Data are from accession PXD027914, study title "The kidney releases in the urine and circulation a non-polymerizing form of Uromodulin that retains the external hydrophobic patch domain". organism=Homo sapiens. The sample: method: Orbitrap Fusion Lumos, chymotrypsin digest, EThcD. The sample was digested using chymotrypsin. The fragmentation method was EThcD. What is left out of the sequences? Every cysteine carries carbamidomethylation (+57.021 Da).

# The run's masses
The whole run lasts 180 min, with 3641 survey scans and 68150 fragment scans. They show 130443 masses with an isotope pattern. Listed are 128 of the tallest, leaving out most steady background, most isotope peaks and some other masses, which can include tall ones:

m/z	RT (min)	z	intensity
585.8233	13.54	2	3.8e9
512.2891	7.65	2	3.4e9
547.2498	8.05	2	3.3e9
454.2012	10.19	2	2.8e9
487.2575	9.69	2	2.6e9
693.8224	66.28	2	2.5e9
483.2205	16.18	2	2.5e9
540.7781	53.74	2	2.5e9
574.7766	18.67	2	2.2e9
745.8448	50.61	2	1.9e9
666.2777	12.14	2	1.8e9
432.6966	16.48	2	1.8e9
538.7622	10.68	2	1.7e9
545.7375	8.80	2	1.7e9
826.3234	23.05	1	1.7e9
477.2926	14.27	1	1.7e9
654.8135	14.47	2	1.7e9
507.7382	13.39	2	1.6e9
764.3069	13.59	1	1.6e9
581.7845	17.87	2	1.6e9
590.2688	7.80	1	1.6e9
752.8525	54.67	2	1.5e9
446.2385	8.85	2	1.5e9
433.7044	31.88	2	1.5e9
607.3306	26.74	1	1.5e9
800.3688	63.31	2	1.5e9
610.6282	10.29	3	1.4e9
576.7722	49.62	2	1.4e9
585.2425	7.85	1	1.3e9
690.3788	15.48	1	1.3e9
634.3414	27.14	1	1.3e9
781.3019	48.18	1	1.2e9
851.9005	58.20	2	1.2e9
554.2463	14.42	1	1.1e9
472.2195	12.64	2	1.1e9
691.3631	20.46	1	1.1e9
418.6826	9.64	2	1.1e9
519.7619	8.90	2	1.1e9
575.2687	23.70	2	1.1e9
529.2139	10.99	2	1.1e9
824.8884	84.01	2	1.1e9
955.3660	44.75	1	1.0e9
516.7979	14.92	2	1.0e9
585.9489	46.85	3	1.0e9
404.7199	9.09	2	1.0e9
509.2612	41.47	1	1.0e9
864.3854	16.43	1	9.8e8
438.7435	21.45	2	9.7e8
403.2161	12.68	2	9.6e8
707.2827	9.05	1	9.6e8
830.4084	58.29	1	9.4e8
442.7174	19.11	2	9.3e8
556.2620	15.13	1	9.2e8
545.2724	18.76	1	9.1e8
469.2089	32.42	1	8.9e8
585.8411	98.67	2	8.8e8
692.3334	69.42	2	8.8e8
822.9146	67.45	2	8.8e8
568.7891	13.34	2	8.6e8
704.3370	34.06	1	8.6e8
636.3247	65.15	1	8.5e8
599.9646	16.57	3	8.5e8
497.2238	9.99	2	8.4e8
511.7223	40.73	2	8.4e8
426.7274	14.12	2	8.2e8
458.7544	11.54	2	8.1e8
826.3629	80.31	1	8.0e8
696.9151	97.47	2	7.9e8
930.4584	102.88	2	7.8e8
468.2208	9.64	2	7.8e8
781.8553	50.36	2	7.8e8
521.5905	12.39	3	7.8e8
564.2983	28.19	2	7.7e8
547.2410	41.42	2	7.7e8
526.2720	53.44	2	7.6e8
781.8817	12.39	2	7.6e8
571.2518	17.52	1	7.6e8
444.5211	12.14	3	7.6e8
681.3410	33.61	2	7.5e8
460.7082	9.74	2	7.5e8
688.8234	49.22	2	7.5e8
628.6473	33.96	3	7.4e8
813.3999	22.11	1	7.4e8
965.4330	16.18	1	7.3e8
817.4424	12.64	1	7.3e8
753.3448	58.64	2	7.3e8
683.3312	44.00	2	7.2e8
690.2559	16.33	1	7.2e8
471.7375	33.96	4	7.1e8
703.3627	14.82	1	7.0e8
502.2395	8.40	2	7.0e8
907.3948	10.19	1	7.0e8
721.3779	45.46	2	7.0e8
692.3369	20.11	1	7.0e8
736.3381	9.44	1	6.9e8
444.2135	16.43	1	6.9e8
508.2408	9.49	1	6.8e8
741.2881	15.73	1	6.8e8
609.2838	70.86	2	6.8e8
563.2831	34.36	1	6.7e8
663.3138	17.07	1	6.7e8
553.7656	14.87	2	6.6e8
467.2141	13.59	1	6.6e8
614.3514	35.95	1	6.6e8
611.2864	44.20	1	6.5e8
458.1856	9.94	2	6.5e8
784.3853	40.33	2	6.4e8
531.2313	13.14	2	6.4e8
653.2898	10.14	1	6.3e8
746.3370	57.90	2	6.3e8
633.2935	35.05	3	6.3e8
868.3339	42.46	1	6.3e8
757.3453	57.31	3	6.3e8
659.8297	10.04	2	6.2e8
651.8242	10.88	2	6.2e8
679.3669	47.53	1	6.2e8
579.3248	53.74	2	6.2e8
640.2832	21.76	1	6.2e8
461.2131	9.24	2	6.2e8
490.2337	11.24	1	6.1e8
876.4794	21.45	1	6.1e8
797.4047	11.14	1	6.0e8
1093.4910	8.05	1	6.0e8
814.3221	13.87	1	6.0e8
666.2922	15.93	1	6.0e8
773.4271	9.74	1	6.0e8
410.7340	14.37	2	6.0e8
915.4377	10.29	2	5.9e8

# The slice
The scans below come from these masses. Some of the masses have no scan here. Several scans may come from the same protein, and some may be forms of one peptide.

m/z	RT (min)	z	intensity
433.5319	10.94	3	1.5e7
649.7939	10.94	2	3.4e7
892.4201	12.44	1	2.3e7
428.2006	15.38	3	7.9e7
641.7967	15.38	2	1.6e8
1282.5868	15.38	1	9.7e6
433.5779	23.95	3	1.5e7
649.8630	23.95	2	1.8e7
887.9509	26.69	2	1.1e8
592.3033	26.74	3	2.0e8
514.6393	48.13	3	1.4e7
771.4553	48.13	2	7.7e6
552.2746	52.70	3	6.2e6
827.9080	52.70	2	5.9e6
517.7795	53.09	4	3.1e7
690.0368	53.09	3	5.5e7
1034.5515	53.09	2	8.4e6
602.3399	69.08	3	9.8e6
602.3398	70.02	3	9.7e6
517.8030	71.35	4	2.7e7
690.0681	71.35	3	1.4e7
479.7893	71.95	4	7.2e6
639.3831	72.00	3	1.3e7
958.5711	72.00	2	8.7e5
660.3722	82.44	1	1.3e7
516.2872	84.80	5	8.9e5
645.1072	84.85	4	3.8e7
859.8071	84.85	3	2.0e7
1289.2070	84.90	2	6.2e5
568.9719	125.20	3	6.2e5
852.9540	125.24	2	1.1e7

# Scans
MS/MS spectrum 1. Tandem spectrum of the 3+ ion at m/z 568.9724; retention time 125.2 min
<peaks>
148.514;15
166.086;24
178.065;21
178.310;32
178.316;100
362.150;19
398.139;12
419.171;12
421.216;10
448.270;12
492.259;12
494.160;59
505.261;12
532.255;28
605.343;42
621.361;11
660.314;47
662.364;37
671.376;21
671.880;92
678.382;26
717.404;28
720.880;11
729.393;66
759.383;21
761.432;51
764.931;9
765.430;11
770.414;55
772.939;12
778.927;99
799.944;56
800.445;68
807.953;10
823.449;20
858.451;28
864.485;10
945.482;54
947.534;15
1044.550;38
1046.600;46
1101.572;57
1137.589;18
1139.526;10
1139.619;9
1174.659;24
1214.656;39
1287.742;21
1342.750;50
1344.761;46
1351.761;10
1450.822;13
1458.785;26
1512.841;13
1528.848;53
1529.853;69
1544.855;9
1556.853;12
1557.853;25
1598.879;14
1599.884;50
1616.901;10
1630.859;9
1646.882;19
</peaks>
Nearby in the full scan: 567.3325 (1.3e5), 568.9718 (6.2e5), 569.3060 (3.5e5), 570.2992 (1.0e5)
Peak labels:
166.09: y1
621.36: y5
678.38: y6
864.49: y8
772.94: y15^2+
492.26: z4
605.34: z5
662.36: z6
761.43: z7
947.53: z9
1046.60: z10
1174.66: z11
1287.74: z12
1344.76: z13
1528.85: z15
764.93: z15^2+
720.88: b14^2+
770.41: b15^2+
178.07: c1
362.15: c3
419.17: c4
532.26: c5
660.31: c6
759.38: c7
858.45: c8
945.48: c9
1044.55: c10
1101.57: c11
1214.66: c12
1342.75: c13
671.88: c13^2+
729.39: c14^2+
1556.85: c15
778.93: c15^2+
1529.85: z15+1
765.43: z15^2+ isotope
Match: CSPGIQVVSVGIKDVF [0.99]
From: Collagen alpha-1(VI) chain (COL6A1, P12109)

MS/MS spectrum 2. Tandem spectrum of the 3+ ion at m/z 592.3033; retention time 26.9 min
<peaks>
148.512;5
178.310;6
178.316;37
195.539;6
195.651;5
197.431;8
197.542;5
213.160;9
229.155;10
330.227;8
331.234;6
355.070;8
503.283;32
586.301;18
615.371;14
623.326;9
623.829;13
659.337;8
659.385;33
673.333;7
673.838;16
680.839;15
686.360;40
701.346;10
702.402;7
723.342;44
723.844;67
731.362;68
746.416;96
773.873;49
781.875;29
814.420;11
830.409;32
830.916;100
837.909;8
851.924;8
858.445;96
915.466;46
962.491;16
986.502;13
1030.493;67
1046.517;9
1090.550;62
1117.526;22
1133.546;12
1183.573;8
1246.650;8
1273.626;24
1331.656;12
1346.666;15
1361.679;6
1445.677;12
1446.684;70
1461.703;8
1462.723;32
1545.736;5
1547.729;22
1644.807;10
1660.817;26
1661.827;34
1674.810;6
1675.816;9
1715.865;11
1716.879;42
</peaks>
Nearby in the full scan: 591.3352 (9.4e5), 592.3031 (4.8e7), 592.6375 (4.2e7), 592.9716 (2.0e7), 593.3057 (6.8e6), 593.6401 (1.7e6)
Peak labels:
229.16: y2
1046.52: y9
1133.55: y10
1346.67: y12
673.84: y12^2+
1461.70: y13
781.88: y14^2+
1675.82: y15
686.36: z6
814.42: z7
915.47: z8
1030.49: z9
1117.53: z10
1273.63: z11
830.41: z15^2+
213.16: b2
773.87: b14^2+
331.23: c3
503.28: c5
659.39: c6
746.42: c7
962.49: c9
1090.55: c10
1246.65: c11
623.83: c11^2+
1361.68: c12
1462.72: c13
1660.82: c15
830.92: c15^2+
1331.66: z12+1
1446.68: z13+1
1547.73: z14+1
330.23: c3-1
586.30: parent-18^3+
1661.83: c15 isotope
Match: VITDGRSDTQRDTTPL [0.99]
From: Collagen alpha-1(VI) chain (COL6A1, P12109)

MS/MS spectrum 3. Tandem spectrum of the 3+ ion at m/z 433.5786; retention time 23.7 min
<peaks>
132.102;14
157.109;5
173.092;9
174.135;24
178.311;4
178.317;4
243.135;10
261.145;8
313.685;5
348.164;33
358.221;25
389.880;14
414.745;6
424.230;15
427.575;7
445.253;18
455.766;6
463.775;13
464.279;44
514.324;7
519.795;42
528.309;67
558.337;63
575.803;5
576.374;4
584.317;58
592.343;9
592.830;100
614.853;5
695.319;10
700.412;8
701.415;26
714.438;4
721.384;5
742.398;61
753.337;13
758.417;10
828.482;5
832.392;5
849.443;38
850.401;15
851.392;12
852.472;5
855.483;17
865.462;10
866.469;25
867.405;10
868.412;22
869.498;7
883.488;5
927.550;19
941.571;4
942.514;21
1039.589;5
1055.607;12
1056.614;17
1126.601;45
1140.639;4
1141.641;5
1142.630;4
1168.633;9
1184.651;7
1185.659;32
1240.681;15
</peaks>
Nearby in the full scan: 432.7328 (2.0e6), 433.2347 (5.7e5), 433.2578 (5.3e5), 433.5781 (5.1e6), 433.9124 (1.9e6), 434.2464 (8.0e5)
Peak labels:
132.10: y1
261.15: y2
758.42: y6
1142.63: y10
742.40: z6
855.48: z7
942.51: z8
1126.60: z10
455.77: b8^2+
519.80: b9^2+
584.32: b10^2+
174.14: c1
358.22: c3
445.25: c4
558.34: c5
714.44: c6
828.48: c7
414.75: c7^2+
927.55: c8
464.28: c8^2+
1055.61: c9
528.31: c9^2+
1184.65: c10
592.83: c10^2+
243.14: y2-18
575.80: b10-17^2+
427.58: parent-18^3+
Match: RSPSIRNVQEL [0.99]
From: Collagen alpha-1(VI) chain (COL6A1, P12109)

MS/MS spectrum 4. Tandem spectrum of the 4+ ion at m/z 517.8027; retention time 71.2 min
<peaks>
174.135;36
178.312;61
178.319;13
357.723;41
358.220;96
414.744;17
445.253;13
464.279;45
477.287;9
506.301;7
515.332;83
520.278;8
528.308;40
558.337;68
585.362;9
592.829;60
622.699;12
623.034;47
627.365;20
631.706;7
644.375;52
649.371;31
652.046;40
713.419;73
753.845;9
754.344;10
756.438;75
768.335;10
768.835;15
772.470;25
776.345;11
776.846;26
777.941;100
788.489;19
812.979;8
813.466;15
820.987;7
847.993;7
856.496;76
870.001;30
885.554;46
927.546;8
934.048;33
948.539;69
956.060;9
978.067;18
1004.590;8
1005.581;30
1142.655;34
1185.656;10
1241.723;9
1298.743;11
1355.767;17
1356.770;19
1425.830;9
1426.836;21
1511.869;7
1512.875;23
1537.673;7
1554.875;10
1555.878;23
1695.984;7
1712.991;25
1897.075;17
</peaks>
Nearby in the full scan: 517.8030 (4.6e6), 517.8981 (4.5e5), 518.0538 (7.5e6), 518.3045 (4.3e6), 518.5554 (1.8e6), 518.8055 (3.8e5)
Against scan 3, this peptide measures about 769.47 Da heavier. Recurring here: that scan's c3, c4, c5, c7^2+, c8, c8^2+, c9^2+ and c10^2+. Shifted by that mass: scan 3's z6 to 1511.87 (z13 here).
Peak labels:
788.49: y7
820.99: y14^2+
515.33: z5
644.38: z6
772.47: z7
885.55: z8
1142.66: z10
1241.72: z11
1355.77: z12
1511.87: z13
756.44: z13^2+
812.98: z14^2+
856.50: z15^2+
948.54: z17^2+
174.14: c1
358.22: c3
445.25: c4
558.34: c5
357.72: c6^2+
414.74: c7^2+
927.55: c8
464.28: c8^2+
528.31: c9^2+
592.83: c10^2+
649.37: c11^2+
1425.83: c12
713.42: c12^2+
1554.88: c13
777.94: c13^2+
813.47: c14^2+
870.00: c15^2+
934.05: c16^2+
623.03: c16^3+
652.05: c17^3+
1356.77: z12+1
1512.88: z13+1
1712.99: z15+1
1897.08: z17+1
Match: RSPSIRNVQELKEAIKSL [0.99]
From: Collagen alpha-1(VI) chain (COL6A1, P12109)

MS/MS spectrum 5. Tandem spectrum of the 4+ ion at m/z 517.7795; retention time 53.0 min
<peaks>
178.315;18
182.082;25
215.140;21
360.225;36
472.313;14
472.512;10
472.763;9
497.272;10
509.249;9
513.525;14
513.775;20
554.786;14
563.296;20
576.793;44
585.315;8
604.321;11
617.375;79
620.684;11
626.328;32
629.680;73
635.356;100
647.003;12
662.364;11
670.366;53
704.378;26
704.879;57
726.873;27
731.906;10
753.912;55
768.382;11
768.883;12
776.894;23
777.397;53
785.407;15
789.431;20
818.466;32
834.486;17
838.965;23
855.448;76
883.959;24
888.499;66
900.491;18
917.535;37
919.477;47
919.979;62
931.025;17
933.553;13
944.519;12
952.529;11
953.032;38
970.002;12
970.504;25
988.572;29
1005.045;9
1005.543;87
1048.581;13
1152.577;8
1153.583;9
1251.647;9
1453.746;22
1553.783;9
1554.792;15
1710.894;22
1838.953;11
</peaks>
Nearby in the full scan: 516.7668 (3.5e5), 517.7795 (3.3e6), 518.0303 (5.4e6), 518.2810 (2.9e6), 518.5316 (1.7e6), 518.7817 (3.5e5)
Peak labels:
182.08: y1
834.49: y7
933.55: y8
1048.58: y9
785.41: y14^2+
563.30: z5
662.36: z6
818.47: z7
917.54: z8
585.32: z10^2+
726.87: z13^2+
1553.78: z14
777.40: z14^2+
855.45: z15^2+
883.96: z16^2+
919.48: z17^2+
970.00: z18^2+
647.00: z18^3+
215.14: b2
497.27: b14^3+
629.68: b18^3+
360.23: c4
617.38: c6
900.49: c9
1152.58: c11
576.79: c11^2+
1251.65: c12
626.33: c12^2+
704.38: c13^2+
753.91: c14^2+
789.43: c15^2+
838.97: c16^2+
888.50: c17^2+
952.53: c18^2+
635.36: c18^3+
776.89: y14-17^2+
1453.75: z13+1
1554.79: z14+1
1710.89: z15+1
1838.95: z17+1
513.53: parent-17^4+
513.78: parent-17^4+ isotope
919.98: z17^2+ isotope
970.50: z18^2+ isotope
1153.58: c11 isotope
Match: LTAGRTDPAHDVRVAVVQY [0.99]
From: Collagen alpha-1(VI) chain (COL6A1, P12109)

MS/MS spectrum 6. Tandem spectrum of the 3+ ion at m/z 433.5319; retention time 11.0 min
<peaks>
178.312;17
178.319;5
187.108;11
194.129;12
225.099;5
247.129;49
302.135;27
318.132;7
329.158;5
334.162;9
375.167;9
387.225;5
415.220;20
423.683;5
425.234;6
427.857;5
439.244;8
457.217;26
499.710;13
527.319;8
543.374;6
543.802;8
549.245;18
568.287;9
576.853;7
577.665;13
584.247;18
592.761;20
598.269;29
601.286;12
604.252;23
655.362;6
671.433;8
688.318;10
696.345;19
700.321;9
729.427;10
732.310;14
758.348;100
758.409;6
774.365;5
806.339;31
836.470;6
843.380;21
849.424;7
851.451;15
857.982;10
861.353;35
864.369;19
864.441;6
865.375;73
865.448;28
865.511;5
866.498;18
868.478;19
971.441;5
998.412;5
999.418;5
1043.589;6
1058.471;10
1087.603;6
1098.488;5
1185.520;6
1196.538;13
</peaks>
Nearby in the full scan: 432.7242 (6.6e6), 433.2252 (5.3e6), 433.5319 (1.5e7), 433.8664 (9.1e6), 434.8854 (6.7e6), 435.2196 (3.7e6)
Peak labels:
439.24: z4
568.29: z5
696.35: z6
843.38: z7
971.44: z8
1058.47: z9
598.27: z10^2+
225.10: b2
584.25: b10^2+
329.16: c3
457.22: c4
604.25: c5
732.31: c6
861.35: c7
998.41: c8
499.71: c8^2+
549.25: c9^2+
592.76: c10^2+
1196.54: z10+1
427.86: parent-17^3+
999.42: c8 isotope
Match: SHSQM(+15.99)QEHVSL [0.99]
From: Collagen alpha-1(VI) chain (COL6A1, P12109)

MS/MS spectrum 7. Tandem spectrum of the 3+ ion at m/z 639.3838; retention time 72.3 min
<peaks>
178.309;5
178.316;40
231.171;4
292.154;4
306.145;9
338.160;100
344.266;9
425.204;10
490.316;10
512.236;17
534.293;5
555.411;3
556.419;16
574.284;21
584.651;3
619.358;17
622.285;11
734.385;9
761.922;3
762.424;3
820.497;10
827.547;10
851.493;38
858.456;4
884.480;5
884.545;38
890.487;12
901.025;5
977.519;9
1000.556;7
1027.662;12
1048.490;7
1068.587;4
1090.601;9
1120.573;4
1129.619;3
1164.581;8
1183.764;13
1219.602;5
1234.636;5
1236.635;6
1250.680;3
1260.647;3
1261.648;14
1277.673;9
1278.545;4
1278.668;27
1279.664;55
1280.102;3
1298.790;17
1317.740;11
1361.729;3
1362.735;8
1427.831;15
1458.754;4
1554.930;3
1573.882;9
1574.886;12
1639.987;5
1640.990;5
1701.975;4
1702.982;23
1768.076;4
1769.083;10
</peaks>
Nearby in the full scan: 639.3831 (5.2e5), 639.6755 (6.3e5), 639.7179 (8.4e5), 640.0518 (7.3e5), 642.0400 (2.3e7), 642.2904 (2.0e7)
Peak labels:
490.32: z4
619.36: z5
734.39: z6
890.49: z7
977.52: z8
1090.60: z9
1361.73: z11
1573.88: z13
1701.98: z14
851.49: z14^2+
901.03: z15^2+
344.27: c3
556.42: c5
827.55: c7
1027.66: c9
1183.76: c10
1298.79: c11
1427.83: c12
1639.99: c14
820.50: c14^2+
1768.08: c15
884.55: c15^2+
1362.74: z11+1
1574.89: z13+1
1702.98: z14+1
555.41: c5-1
1640.99: c14 isotope
Match: VVKVIDRLSRDELVKF [0.99]
From: Collagen alpha-1(VI) chain (COL6A1, P12109)

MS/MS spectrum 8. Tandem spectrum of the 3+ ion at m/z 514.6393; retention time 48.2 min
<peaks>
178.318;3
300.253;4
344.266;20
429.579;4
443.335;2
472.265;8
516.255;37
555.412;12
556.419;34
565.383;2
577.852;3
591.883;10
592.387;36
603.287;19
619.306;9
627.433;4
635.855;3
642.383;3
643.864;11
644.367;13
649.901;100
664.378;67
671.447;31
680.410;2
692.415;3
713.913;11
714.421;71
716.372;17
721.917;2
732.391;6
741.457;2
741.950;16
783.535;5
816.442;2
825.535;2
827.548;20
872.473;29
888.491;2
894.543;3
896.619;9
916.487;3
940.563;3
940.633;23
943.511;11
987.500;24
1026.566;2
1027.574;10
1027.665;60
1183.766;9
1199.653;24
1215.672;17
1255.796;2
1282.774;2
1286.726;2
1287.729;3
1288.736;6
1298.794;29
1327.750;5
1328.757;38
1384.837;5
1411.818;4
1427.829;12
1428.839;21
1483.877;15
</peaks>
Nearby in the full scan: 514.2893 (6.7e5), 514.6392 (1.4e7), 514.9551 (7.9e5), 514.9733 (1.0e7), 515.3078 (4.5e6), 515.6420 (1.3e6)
Against scan 7, the neutral mass is about 374.23 Da lighter. The peaks in common include that scan's c3, c5, c7, c9, c10, c11 and c12. Shifted by that mass: scan 7's z7 to 516.26 (z4 here), z8 to 603.29 (z5 here), z9 to 716.37 (z6 here), z11 to 987.50 (z8 here), z13 to 1199.65 (z10 here).
Peak labels:
619.31: y5
732.39: y6
888.49: y7
1215.67: y10
721.92: y12^2+
516.26: z4
603.29: z5
716.37: z6
872.47: z7
987.50: z8
1199.65: z10
1327.75: z11
664.38: z11^2+
713.91: z12^2+
344.27: c3
443.34: c4
556.42: c5
671.45: c6
827.55: c7
940.63: c8
1027.67: c9
1183.77: c10
592.39: c10^2+
1298.79: c11
649.90: c11^2+
1427.83: c12
714.42: c12^2+
1328.76: z11+1
555.41: c5-1
Match: VVKVIDRLSRDEL [0.99]
From: Collagen alpha-1(VI) chain (COL6A1, P12109)

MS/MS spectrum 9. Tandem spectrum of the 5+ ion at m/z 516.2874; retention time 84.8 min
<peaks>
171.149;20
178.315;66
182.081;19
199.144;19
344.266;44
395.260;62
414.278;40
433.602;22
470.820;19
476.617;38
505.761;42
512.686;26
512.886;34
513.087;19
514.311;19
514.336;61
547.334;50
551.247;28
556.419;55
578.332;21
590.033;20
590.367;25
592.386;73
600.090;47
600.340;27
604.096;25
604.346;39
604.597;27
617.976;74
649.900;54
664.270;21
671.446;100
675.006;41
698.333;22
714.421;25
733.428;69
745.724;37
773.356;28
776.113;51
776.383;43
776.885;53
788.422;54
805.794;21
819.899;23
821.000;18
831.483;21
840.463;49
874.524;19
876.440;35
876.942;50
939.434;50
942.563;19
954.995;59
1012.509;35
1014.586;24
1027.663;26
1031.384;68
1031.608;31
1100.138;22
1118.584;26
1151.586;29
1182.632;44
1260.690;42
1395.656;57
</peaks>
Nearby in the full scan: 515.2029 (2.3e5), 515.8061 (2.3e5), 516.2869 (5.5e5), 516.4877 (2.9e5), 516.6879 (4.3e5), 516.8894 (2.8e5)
Relative to scan 7, the neutral mass is about 661.27 Da heavier. Recurring here: that scan's c3, c5 and c9. Moved by the same mass: scan 7's z4 to 1151.59 (z10 here), z6 to 1395.66 (z12 here).
Peak labels:
182.08: y1
551.25: y5
664.27: z6
939.43: z8
1151.59: z10
1395.66: z12
698.33: z12^2+
776.38: z13^2+
819.90: z14^2+
876.44: z15^2+
675.01: z17^3+
745.72: z19^3+
788.42: z20^3+
199.14: b2
344.27: c3
556.42: c5
671.45: c6
414.28: c7^2+
470.82: c8^2+
1027.66: c9
514.34: c9^2+
592.39: c10^2+
395.26: c10^3+
649.90: c11^2+
433.60: c11^3+
714.42: c12^2+
476.62: c12^3+
514.31: c13^3+
547.33: c14^3+
590.03: c15^3+
733.43: c19^3+
776.11: c20^3+
171.15: a2
512.69: parent-18^5+
512.89: parent-17^5+
513.09: parent-17^5+ isotope
590.37: c15^3+ isotope
776.89: z13^2+ isotope
876.94: z15^2+ isotope
Match: VVKVIDRLSRDELVKFEPGQSY [0.99]
From: Collagen alpha-1(VI) chain (COL6A1, P12109)

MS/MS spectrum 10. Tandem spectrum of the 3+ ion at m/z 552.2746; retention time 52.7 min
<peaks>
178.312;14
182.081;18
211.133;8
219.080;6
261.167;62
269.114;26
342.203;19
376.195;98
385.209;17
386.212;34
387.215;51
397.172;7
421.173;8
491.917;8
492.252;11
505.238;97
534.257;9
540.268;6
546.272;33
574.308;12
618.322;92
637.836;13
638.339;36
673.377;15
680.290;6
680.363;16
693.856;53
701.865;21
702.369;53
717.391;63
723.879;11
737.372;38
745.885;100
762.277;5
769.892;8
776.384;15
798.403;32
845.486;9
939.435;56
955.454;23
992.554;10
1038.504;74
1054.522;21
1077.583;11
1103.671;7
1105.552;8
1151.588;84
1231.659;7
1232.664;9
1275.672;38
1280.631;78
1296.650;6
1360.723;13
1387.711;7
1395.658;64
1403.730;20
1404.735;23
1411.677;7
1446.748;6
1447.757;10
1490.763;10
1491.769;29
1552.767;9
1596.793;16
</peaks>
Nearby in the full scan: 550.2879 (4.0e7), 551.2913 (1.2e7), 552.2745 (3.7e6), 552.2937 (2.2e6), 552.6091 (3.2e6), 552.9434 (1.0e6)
Relative to scan 9, the neutral mass is about 922.60 Da lighter. Recurring here: scan 9's y1, z8, z10, z12 and z13^2+.
Peak labels:
182.08: y1
269.11: y2
397.17: y3
680.29: y6
955.45: y8
1054.52: y9
1296.65: y11
1411.68: y12
939.44: z8
1038.50: z9
1151.59: z10
1280.63: z11
1395.66: z12
776.38: z13^2+
693.86: b12^2+
737.37: b13^2+
261.17: c2
376.20: c3
505.24: c4
618.32: c5
717.39: c6
845.49: c7
992.55: c8
1275.67: c11
638.34: c11^2+
1403.73: c12
702.37: c12^2+
1490.76: c13
745.89: c13^2+
1552.77: z13+1
546.27: parent-18^3+
342.20: int. ELV
1404.74: c12 isotope
Match: SRDELVKFEPGQSY [0.99]
From: Collagen alpha-1(VI) chain (COL6A1, P12109)

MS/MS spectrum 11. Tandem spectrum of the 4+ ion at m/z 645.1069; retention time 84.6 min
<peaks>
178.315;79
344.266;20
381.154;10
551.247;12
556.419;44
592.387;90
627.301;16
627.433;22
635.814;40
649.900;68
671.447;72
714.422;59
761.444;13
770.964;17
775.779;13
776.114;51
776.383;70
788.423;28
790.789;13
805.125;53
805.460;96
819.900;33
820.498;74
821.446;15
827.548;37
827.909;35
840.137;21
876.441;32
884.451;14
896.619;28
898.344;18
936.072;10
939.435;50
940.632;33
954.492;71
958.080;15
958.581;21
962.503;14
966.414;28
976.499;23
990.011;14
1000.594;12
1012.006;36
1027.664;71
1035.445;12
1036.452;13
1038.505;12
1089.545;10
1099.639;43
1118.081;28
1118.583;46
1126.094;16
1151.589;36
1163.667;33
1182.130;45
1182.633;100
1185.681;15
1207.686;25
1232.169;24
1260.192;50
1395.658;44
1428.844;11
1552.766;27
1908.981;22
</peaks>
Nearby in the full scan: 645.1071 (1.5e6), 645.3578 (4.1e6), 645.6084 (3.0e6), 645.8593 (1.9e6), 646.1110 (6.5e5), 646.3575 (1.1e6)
The same neutral mass as scan 9, in a different charge state and at about the same time. The peaks in common include scan 9's y5, z8, z10, z12, z13^2+, z14^2+, z15^2+ and z20^3+.
Peak labels:
551.25: y5
827.91: y14^2+
884.45: y15^2+
962.50: y16^2+
1126.09: y19^2+
381.15: z3
939.44: z8
1038.51: z9
1151.59: z10
1395.66: z12
776.38: z13^2+
819.90: z14^2+
876.44: z15^2+
954.49: z16^2+
1012.01: z17^2+
1118.08: z19^2+
1182.13: z20^2+
788.42: z20^3+
821.45: z21^3+
344.27: c3
556.42: c5
671.45: c6
827.55: c7
940.63: c8
1027.66: c9
592.39: c10^2+
649.90: c11^2+
714.42: c12^2+
770.96: c13^2+
820.50: c14^2+
958.08: c16^2+
1099.64: c19^2+
1163.67: c20^2+
776.11: c20^3+
805.13: c21^3+
1552.77: z13+1
1908.98: z16+1
805.46: c21^3+ isotope
958.58: c16^2+ isotope
1118.58: z19^2+ isotope
1182.63: z20^2+ isotope
Match: VVKVIDRLSRDELVKFEPGQSY [0.99]
From: Collagen alpha-1(VI) chain (COL6A1, P12109)

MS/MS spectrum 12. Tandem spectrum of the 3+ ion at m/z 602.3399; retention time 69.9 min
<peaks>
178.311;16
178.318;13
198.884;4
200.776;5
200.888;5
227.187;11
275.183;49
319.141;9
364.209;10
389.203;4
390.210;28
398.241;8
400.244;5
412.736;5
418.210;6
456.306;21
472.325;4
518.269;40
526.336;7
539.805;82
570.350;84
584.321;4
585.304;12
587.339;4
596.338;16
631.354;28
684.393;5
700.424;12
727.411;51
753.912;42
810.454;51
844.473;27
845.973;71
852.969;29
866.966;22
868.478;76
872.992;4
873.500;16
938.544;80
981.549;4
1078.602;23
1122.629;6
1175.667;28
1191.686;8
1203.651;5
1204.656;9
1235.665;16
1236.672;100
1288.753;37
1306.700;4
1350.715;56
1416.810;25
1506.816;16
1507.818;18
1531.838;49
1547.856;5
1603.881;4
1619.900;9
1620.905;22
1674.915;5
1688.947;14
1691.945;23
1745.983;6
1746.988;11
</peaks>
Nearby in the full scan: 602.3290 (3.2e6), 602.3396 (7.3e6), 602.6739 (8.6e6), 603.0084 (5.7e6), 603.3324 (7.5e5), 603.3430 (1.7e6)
Peak labels:
472.33: y4
981.55: y9
1078.60: y10
539.81: y10^2+
1191.69: y11
1547.86: y14
456.31: z4
570.35: z5
684.39: z6
868.48: z8
1175.67: z11
1288.75: z12
1416.81: z13
1531.84: z14
844.47: z15^2+
727.41: b6
364.21: b6^2+
412.74: b7^2+
275.18: c2
390.21: c3
518.27: c4
631.35: c5
938.54: c8
1122.63: c10
1236.67: c11
1350.72: c12
1506.82: c13
753.91: c13^2+
1619.90: c14
810.45: c14^2+
845.97: c15^2+
587.34: y11-18^2+
1688.95: z15+1
389.20: c3-1
1235.67: c11-1
1507.82: c13 isotope
Match: TRDQLLPPSPNNRIAL [0.99]
From: Collagen alpha-1(VI) chain (COL6A1, P12109)

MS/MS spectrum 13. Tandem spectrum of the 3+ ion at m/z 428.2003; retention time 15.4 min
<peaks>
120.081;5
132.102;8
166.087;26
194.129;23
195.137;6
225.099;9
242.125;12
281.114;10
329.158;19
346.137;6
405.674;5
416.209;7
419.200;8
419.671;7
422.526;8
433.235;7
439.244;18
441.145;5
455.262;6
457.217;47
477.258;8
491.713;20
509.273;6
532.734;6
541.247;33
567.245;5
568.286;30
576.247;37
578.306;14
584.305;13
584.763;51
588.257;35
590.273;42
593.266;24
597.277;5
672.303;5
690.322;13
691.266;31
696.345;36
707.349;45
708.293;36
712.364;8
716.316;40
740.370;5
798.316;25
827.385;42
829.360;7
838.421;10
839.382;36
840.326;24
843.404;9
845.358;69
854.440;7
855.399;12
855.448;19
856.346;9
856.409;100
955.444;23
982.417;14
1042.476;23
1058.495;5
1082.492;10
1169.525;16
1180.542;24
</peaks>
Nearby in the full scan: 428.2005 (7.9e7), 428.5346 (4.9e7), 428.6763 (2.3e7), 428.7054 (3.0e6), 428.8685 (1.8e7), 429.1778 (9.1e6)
Against scan 6, this peptide measures about 15.99 Da lighter. Recurring here: scan 6's b2, c3, c4, z4, z5 and z6. Shifted by that mass, divided by the ion's charge: that scan's b10^2+ to 576.25, c5 to 588.26, c6 to 716.32, c7 to 845.36, c8 to 982.42.
Peak labels:
132.10: y1
455.26: y4
584.31: y5
712.36: y6
843.40: y7
1058.50: y9
439.24: z4
568.29: z5
696.35: z6
827.39: z7
955.44: z8
1042.48: z9
590.27: z10^2+
225.10: b2
532.73: b9^2+
576.25: b10^2+
242.13: c2
329.16: c3
457.22: c4
588.26: c5
716.32: c6
845.36: c7
982.42: c8
491.71: c8^2+
541.25: c9^2+
584.76: c10^2+
1180.54: z10+1
567.25: b10-18^2+
422.53: parent-17^3+
Match: SHSQMQEHVSL [0.99]
From: Collagen alpha-1(VI) chain (COL6A1, P12109)

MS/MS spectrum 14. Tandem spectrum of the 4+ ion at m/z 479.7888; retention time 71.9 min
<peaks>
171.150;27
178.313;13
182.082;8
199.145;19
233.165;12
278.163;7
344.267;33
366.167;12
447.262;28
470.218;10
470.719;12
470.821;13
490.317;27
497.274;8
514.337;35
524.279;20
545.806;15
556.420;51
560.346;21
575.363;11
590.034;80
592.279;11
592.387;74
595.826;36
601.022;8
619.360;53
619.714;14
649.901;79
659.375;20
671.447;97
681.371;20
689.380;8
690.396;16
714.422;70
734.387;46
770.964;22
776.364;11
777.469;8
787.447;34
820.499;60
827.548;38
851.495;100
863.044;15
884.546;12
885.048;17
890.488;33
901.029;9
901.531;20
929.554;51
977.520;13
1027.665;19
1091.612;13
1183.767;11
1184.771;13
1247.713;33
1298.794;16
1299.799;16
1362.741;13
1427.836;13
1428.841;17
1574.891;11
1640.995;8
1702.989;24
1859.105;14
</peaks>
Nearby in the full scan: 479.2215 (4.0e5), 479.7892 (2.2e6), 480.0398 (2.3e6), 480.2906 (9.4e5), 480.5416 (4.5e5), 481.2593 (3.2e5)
The same neutral mass as scan 7, in a different charge state and at about the same time. The peaks in common include that scan's c15^2+, z4, z5, z6, z7, z8, z14^2+ and z15^2+.
Peak labels:
497.27: y8^2+
689.38: y11^2+
278.16: z2
490.32: z4
619.36: z5
734.39: z6
890.49: z7
977.52: z8
545.81: z9^2+
681.37: z11^2+
787.45: z13^2+
851.50: z14^2+
901.03: z15^2+
601.02: z15^3+
199.15: b2
344.27: c3
556.42: c5
671.45: c6
827.55: c7
470.82: c8^2+
1027.67: c9
514.34: c9^2+
1183.77: c10
592.39: c10^2+
1298.79: c11
649.90: c11^2+
1427.84: c12
714.42: c12^2+
770.96: c13^2+
820.50: c14^2+
884.55: c15^2+
590.03: c15^3+
1091.61: z9+1
1247.71: z10+1
1362.74: z11+1
1574.89: z13+1
1702.99: z14+1
575.36: b10-17^2+
171.15: a2
885.05: c15^2+ isotope
1184.77: c10 isotope
1299.80: c11 isotope
1428.84: c12 isotope
Match: VVKVIDRLSRDELVKF [0.99]
From: Collagen alpha-1(VI) chain (COL6A1, P12109)

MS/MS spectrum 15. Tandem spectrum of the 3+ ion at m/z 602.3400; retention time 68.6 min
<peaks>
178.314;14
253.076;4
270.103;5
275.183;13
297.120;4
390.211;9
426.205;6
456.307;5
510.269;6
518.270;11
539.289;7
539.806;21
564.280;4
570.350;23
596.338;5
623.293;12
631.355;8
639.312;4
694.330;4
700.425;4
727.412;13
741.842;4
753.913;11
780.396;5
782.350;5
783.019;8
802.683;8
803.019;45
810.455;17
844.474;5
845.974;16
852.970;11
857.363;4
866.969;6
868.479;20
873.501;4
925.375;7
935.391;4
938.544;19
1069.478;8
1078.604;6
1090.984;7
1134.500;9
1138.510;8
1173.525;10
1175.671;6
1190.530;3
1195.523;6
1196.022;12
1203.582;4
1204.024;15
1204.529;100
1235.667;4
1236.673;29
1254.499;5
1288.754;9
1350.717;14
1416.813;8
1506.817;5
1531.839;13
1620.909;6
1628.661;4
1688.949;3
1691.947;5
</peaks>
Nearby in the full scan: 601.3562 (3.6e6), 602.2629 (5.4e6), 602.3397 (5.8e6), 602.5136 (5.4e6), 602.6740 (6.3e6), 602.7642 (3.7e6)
Same precursor as scan 12. Recurring here: that scan's z4, z5, z8, z11, z12, z13, z14 and z15^2+.
Peak labels:
1078.60: y10
539.81: y10^2+
456.31: z4
570.35: z5
868.48: z8
1175.67: z11
1288.75: z12
1416.81: z13
1531.84: z14
844.47: z15^2+
727.41: b6
275.18: c2
390.21: c3
518.27: c4
631.36: c5
938.54: c8
1236.67: c11
1350.72: c12
1506.82: c13
753.91: c13^2+
810.46: c14^2+
845.97: c15^2+
1688.95: z15+1
1235.67: c11-1
Match: TRDQLLPPSPNNRIAL [0.99]
From: Collagen alpha-1(VI) chain (COL6A1, P12109)

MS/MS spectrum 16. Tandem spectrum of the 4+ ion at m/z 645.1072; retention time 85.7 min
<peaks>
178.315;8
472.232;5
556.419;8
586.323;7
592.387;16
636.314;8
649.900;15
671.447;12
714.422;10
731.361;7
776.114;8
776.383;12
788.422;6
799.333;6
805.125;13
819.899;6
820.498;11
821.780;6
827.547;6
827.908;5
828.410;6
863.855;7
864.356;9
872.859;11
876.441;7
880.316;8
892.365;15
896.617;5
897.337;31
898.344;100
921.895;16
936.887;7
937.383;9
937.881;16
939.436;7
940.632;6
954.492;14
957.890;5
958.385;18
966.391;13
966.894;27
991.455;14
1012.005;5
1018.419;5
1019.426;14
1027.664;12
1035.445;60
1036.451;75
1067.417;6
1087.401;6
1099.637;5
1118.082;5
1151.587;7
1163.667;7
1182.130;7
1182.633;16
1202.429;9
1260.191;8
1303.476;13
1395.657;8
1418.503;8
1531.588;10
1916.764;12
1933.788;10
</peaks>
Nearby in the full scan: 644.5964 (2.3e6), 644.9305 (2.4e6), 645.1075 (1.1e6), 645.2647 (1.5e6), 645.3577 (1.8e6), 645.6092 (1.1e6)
The same neutral mass as scan 9, at another charge. The peaks in common include that scan's c20^3+, z8, z10, z12, z13^2+, z14^2+, z15^2+ and z20^3+.
Peak labels:
827.91: y14^2+
939.44: z8
1151.59: z10
1395.66: z12
776.38: z13^2+
819.90: z14^2+
876.44: z15^2+
954.49: z16^2+
1012.01: z17^2+
1118.08: z19^2+
1182.13: z20^2+
788.42: z20^3+
556.42: c5
671.45: c6
827.55: c7
940.63: c8
1027.66: c9
592.39: c10^2+
649.90: c11^2+
714.42: c12^2+
820.50: c14^2+
1099.64: c19^2+
1163.67: c20^2+
776.11: c20^3+
805.13: c21^3+
828.41: y14^2+ isotope
1182.63: z20^2+ isotope
Match: VVKVIDRLSRDELVKFEPGQSY [0.99]
From: Collagen alpha-1(VI) chain (COL6A1, P12109)

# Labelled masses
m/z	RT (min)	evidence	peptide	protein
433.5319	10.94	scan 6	SHSQM(+15.99)QEHVSL	COL6A1
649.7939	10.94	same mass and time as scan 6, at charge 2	SHSQM(+15.99)QEHVSL	COL6A1
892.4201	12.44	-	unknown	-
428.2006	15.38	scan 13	SHSQMQEHVSL	COL6A1
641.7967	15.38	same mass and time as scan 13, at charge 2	SHSQMQEHVSL	COL6A1
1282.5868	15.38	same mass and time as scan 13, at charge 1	SHSQMQEHVSL	COL6A1
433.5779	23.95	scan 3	RSPSIRNVQEL	COL6A1
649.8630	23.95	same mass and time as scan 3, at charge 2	RSPSIRNVQEL	COL6A1
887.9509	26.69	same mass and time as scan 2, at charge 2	VITDGRSDTQRDTTPL	COL6A1
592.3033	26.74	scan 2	VITDGRSDTQRDTTPL	COL6A1
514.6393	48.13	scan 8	VVKVIDRLSRDEL	COL6A1
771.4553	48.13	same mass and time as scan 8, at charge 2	VVKVIDRLSRDEL	COL6A1
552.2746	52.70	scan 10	SRDELVKFEPGQSY	COL6A1
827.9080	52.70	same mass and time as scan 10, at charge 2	SRDELVKFEPGQSY	COL6A1
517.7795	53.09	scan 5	LTAGRTDPAHDVRVAVVQY	COL6A1
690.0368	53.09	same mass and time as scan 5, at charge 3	LTAGRTDPAHDVRVAVVQY	COL6A1
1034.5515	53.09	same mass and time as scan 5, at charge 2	LTAGRTDPAHDVRVAVVQY	COL6A1
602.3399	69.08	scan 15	TRDQLLPPSPNNRIAL	COL6A1
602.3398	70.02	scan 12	TRDQLLPPSPNNRIAL	COL6A1
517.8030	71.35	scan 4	RSPSIRNVQELKEAIKSL	COL6A1
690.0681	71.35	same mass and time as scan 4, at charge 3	RSPSIRNVQELKEAIKSL	COL6A1
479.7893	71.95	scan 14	VVKVIDRLSRDELVKF	COL6A1
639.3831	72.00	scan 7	VVKVIDRLSRDELVKF	COL6A1
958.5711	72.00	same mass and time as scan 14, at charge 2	VVKVIDRLSRDELVKF	COL6A1
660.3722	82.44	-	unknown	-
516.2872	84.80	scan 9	VVKVIDRLSRDELVKFEPGQSY	COL6A1
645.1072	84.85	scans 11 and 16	VVKVIDRLSRDELVKFEPGQSY	COL6A1
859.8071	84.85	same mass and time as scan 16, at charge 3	VVKVIDRLSRDELVKFEPGQSY	COL6A1
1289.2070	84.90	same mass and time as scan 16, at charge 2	VVKVIDRLSRDELVKFEPGQSY	COL6A1
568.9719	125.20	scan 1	CSPGIQVVSVGIKDVF	COL6A1
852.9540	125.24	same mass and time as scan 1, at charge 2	CSPGIQVVSVGIKDVF	COL6A1

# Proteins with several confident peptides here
- Scans 1, 2, 3, 4, 5, 6, 7, 8, 9, 10, 11, 12, 13, 14, 15 and 16: 11 peptides of Collagen alpha-1(VI) chain (COL6A1, P12109). These scans cover residues 638-659, 666-694, 710-741, 745-760 and 860-878 of its 1028 residues.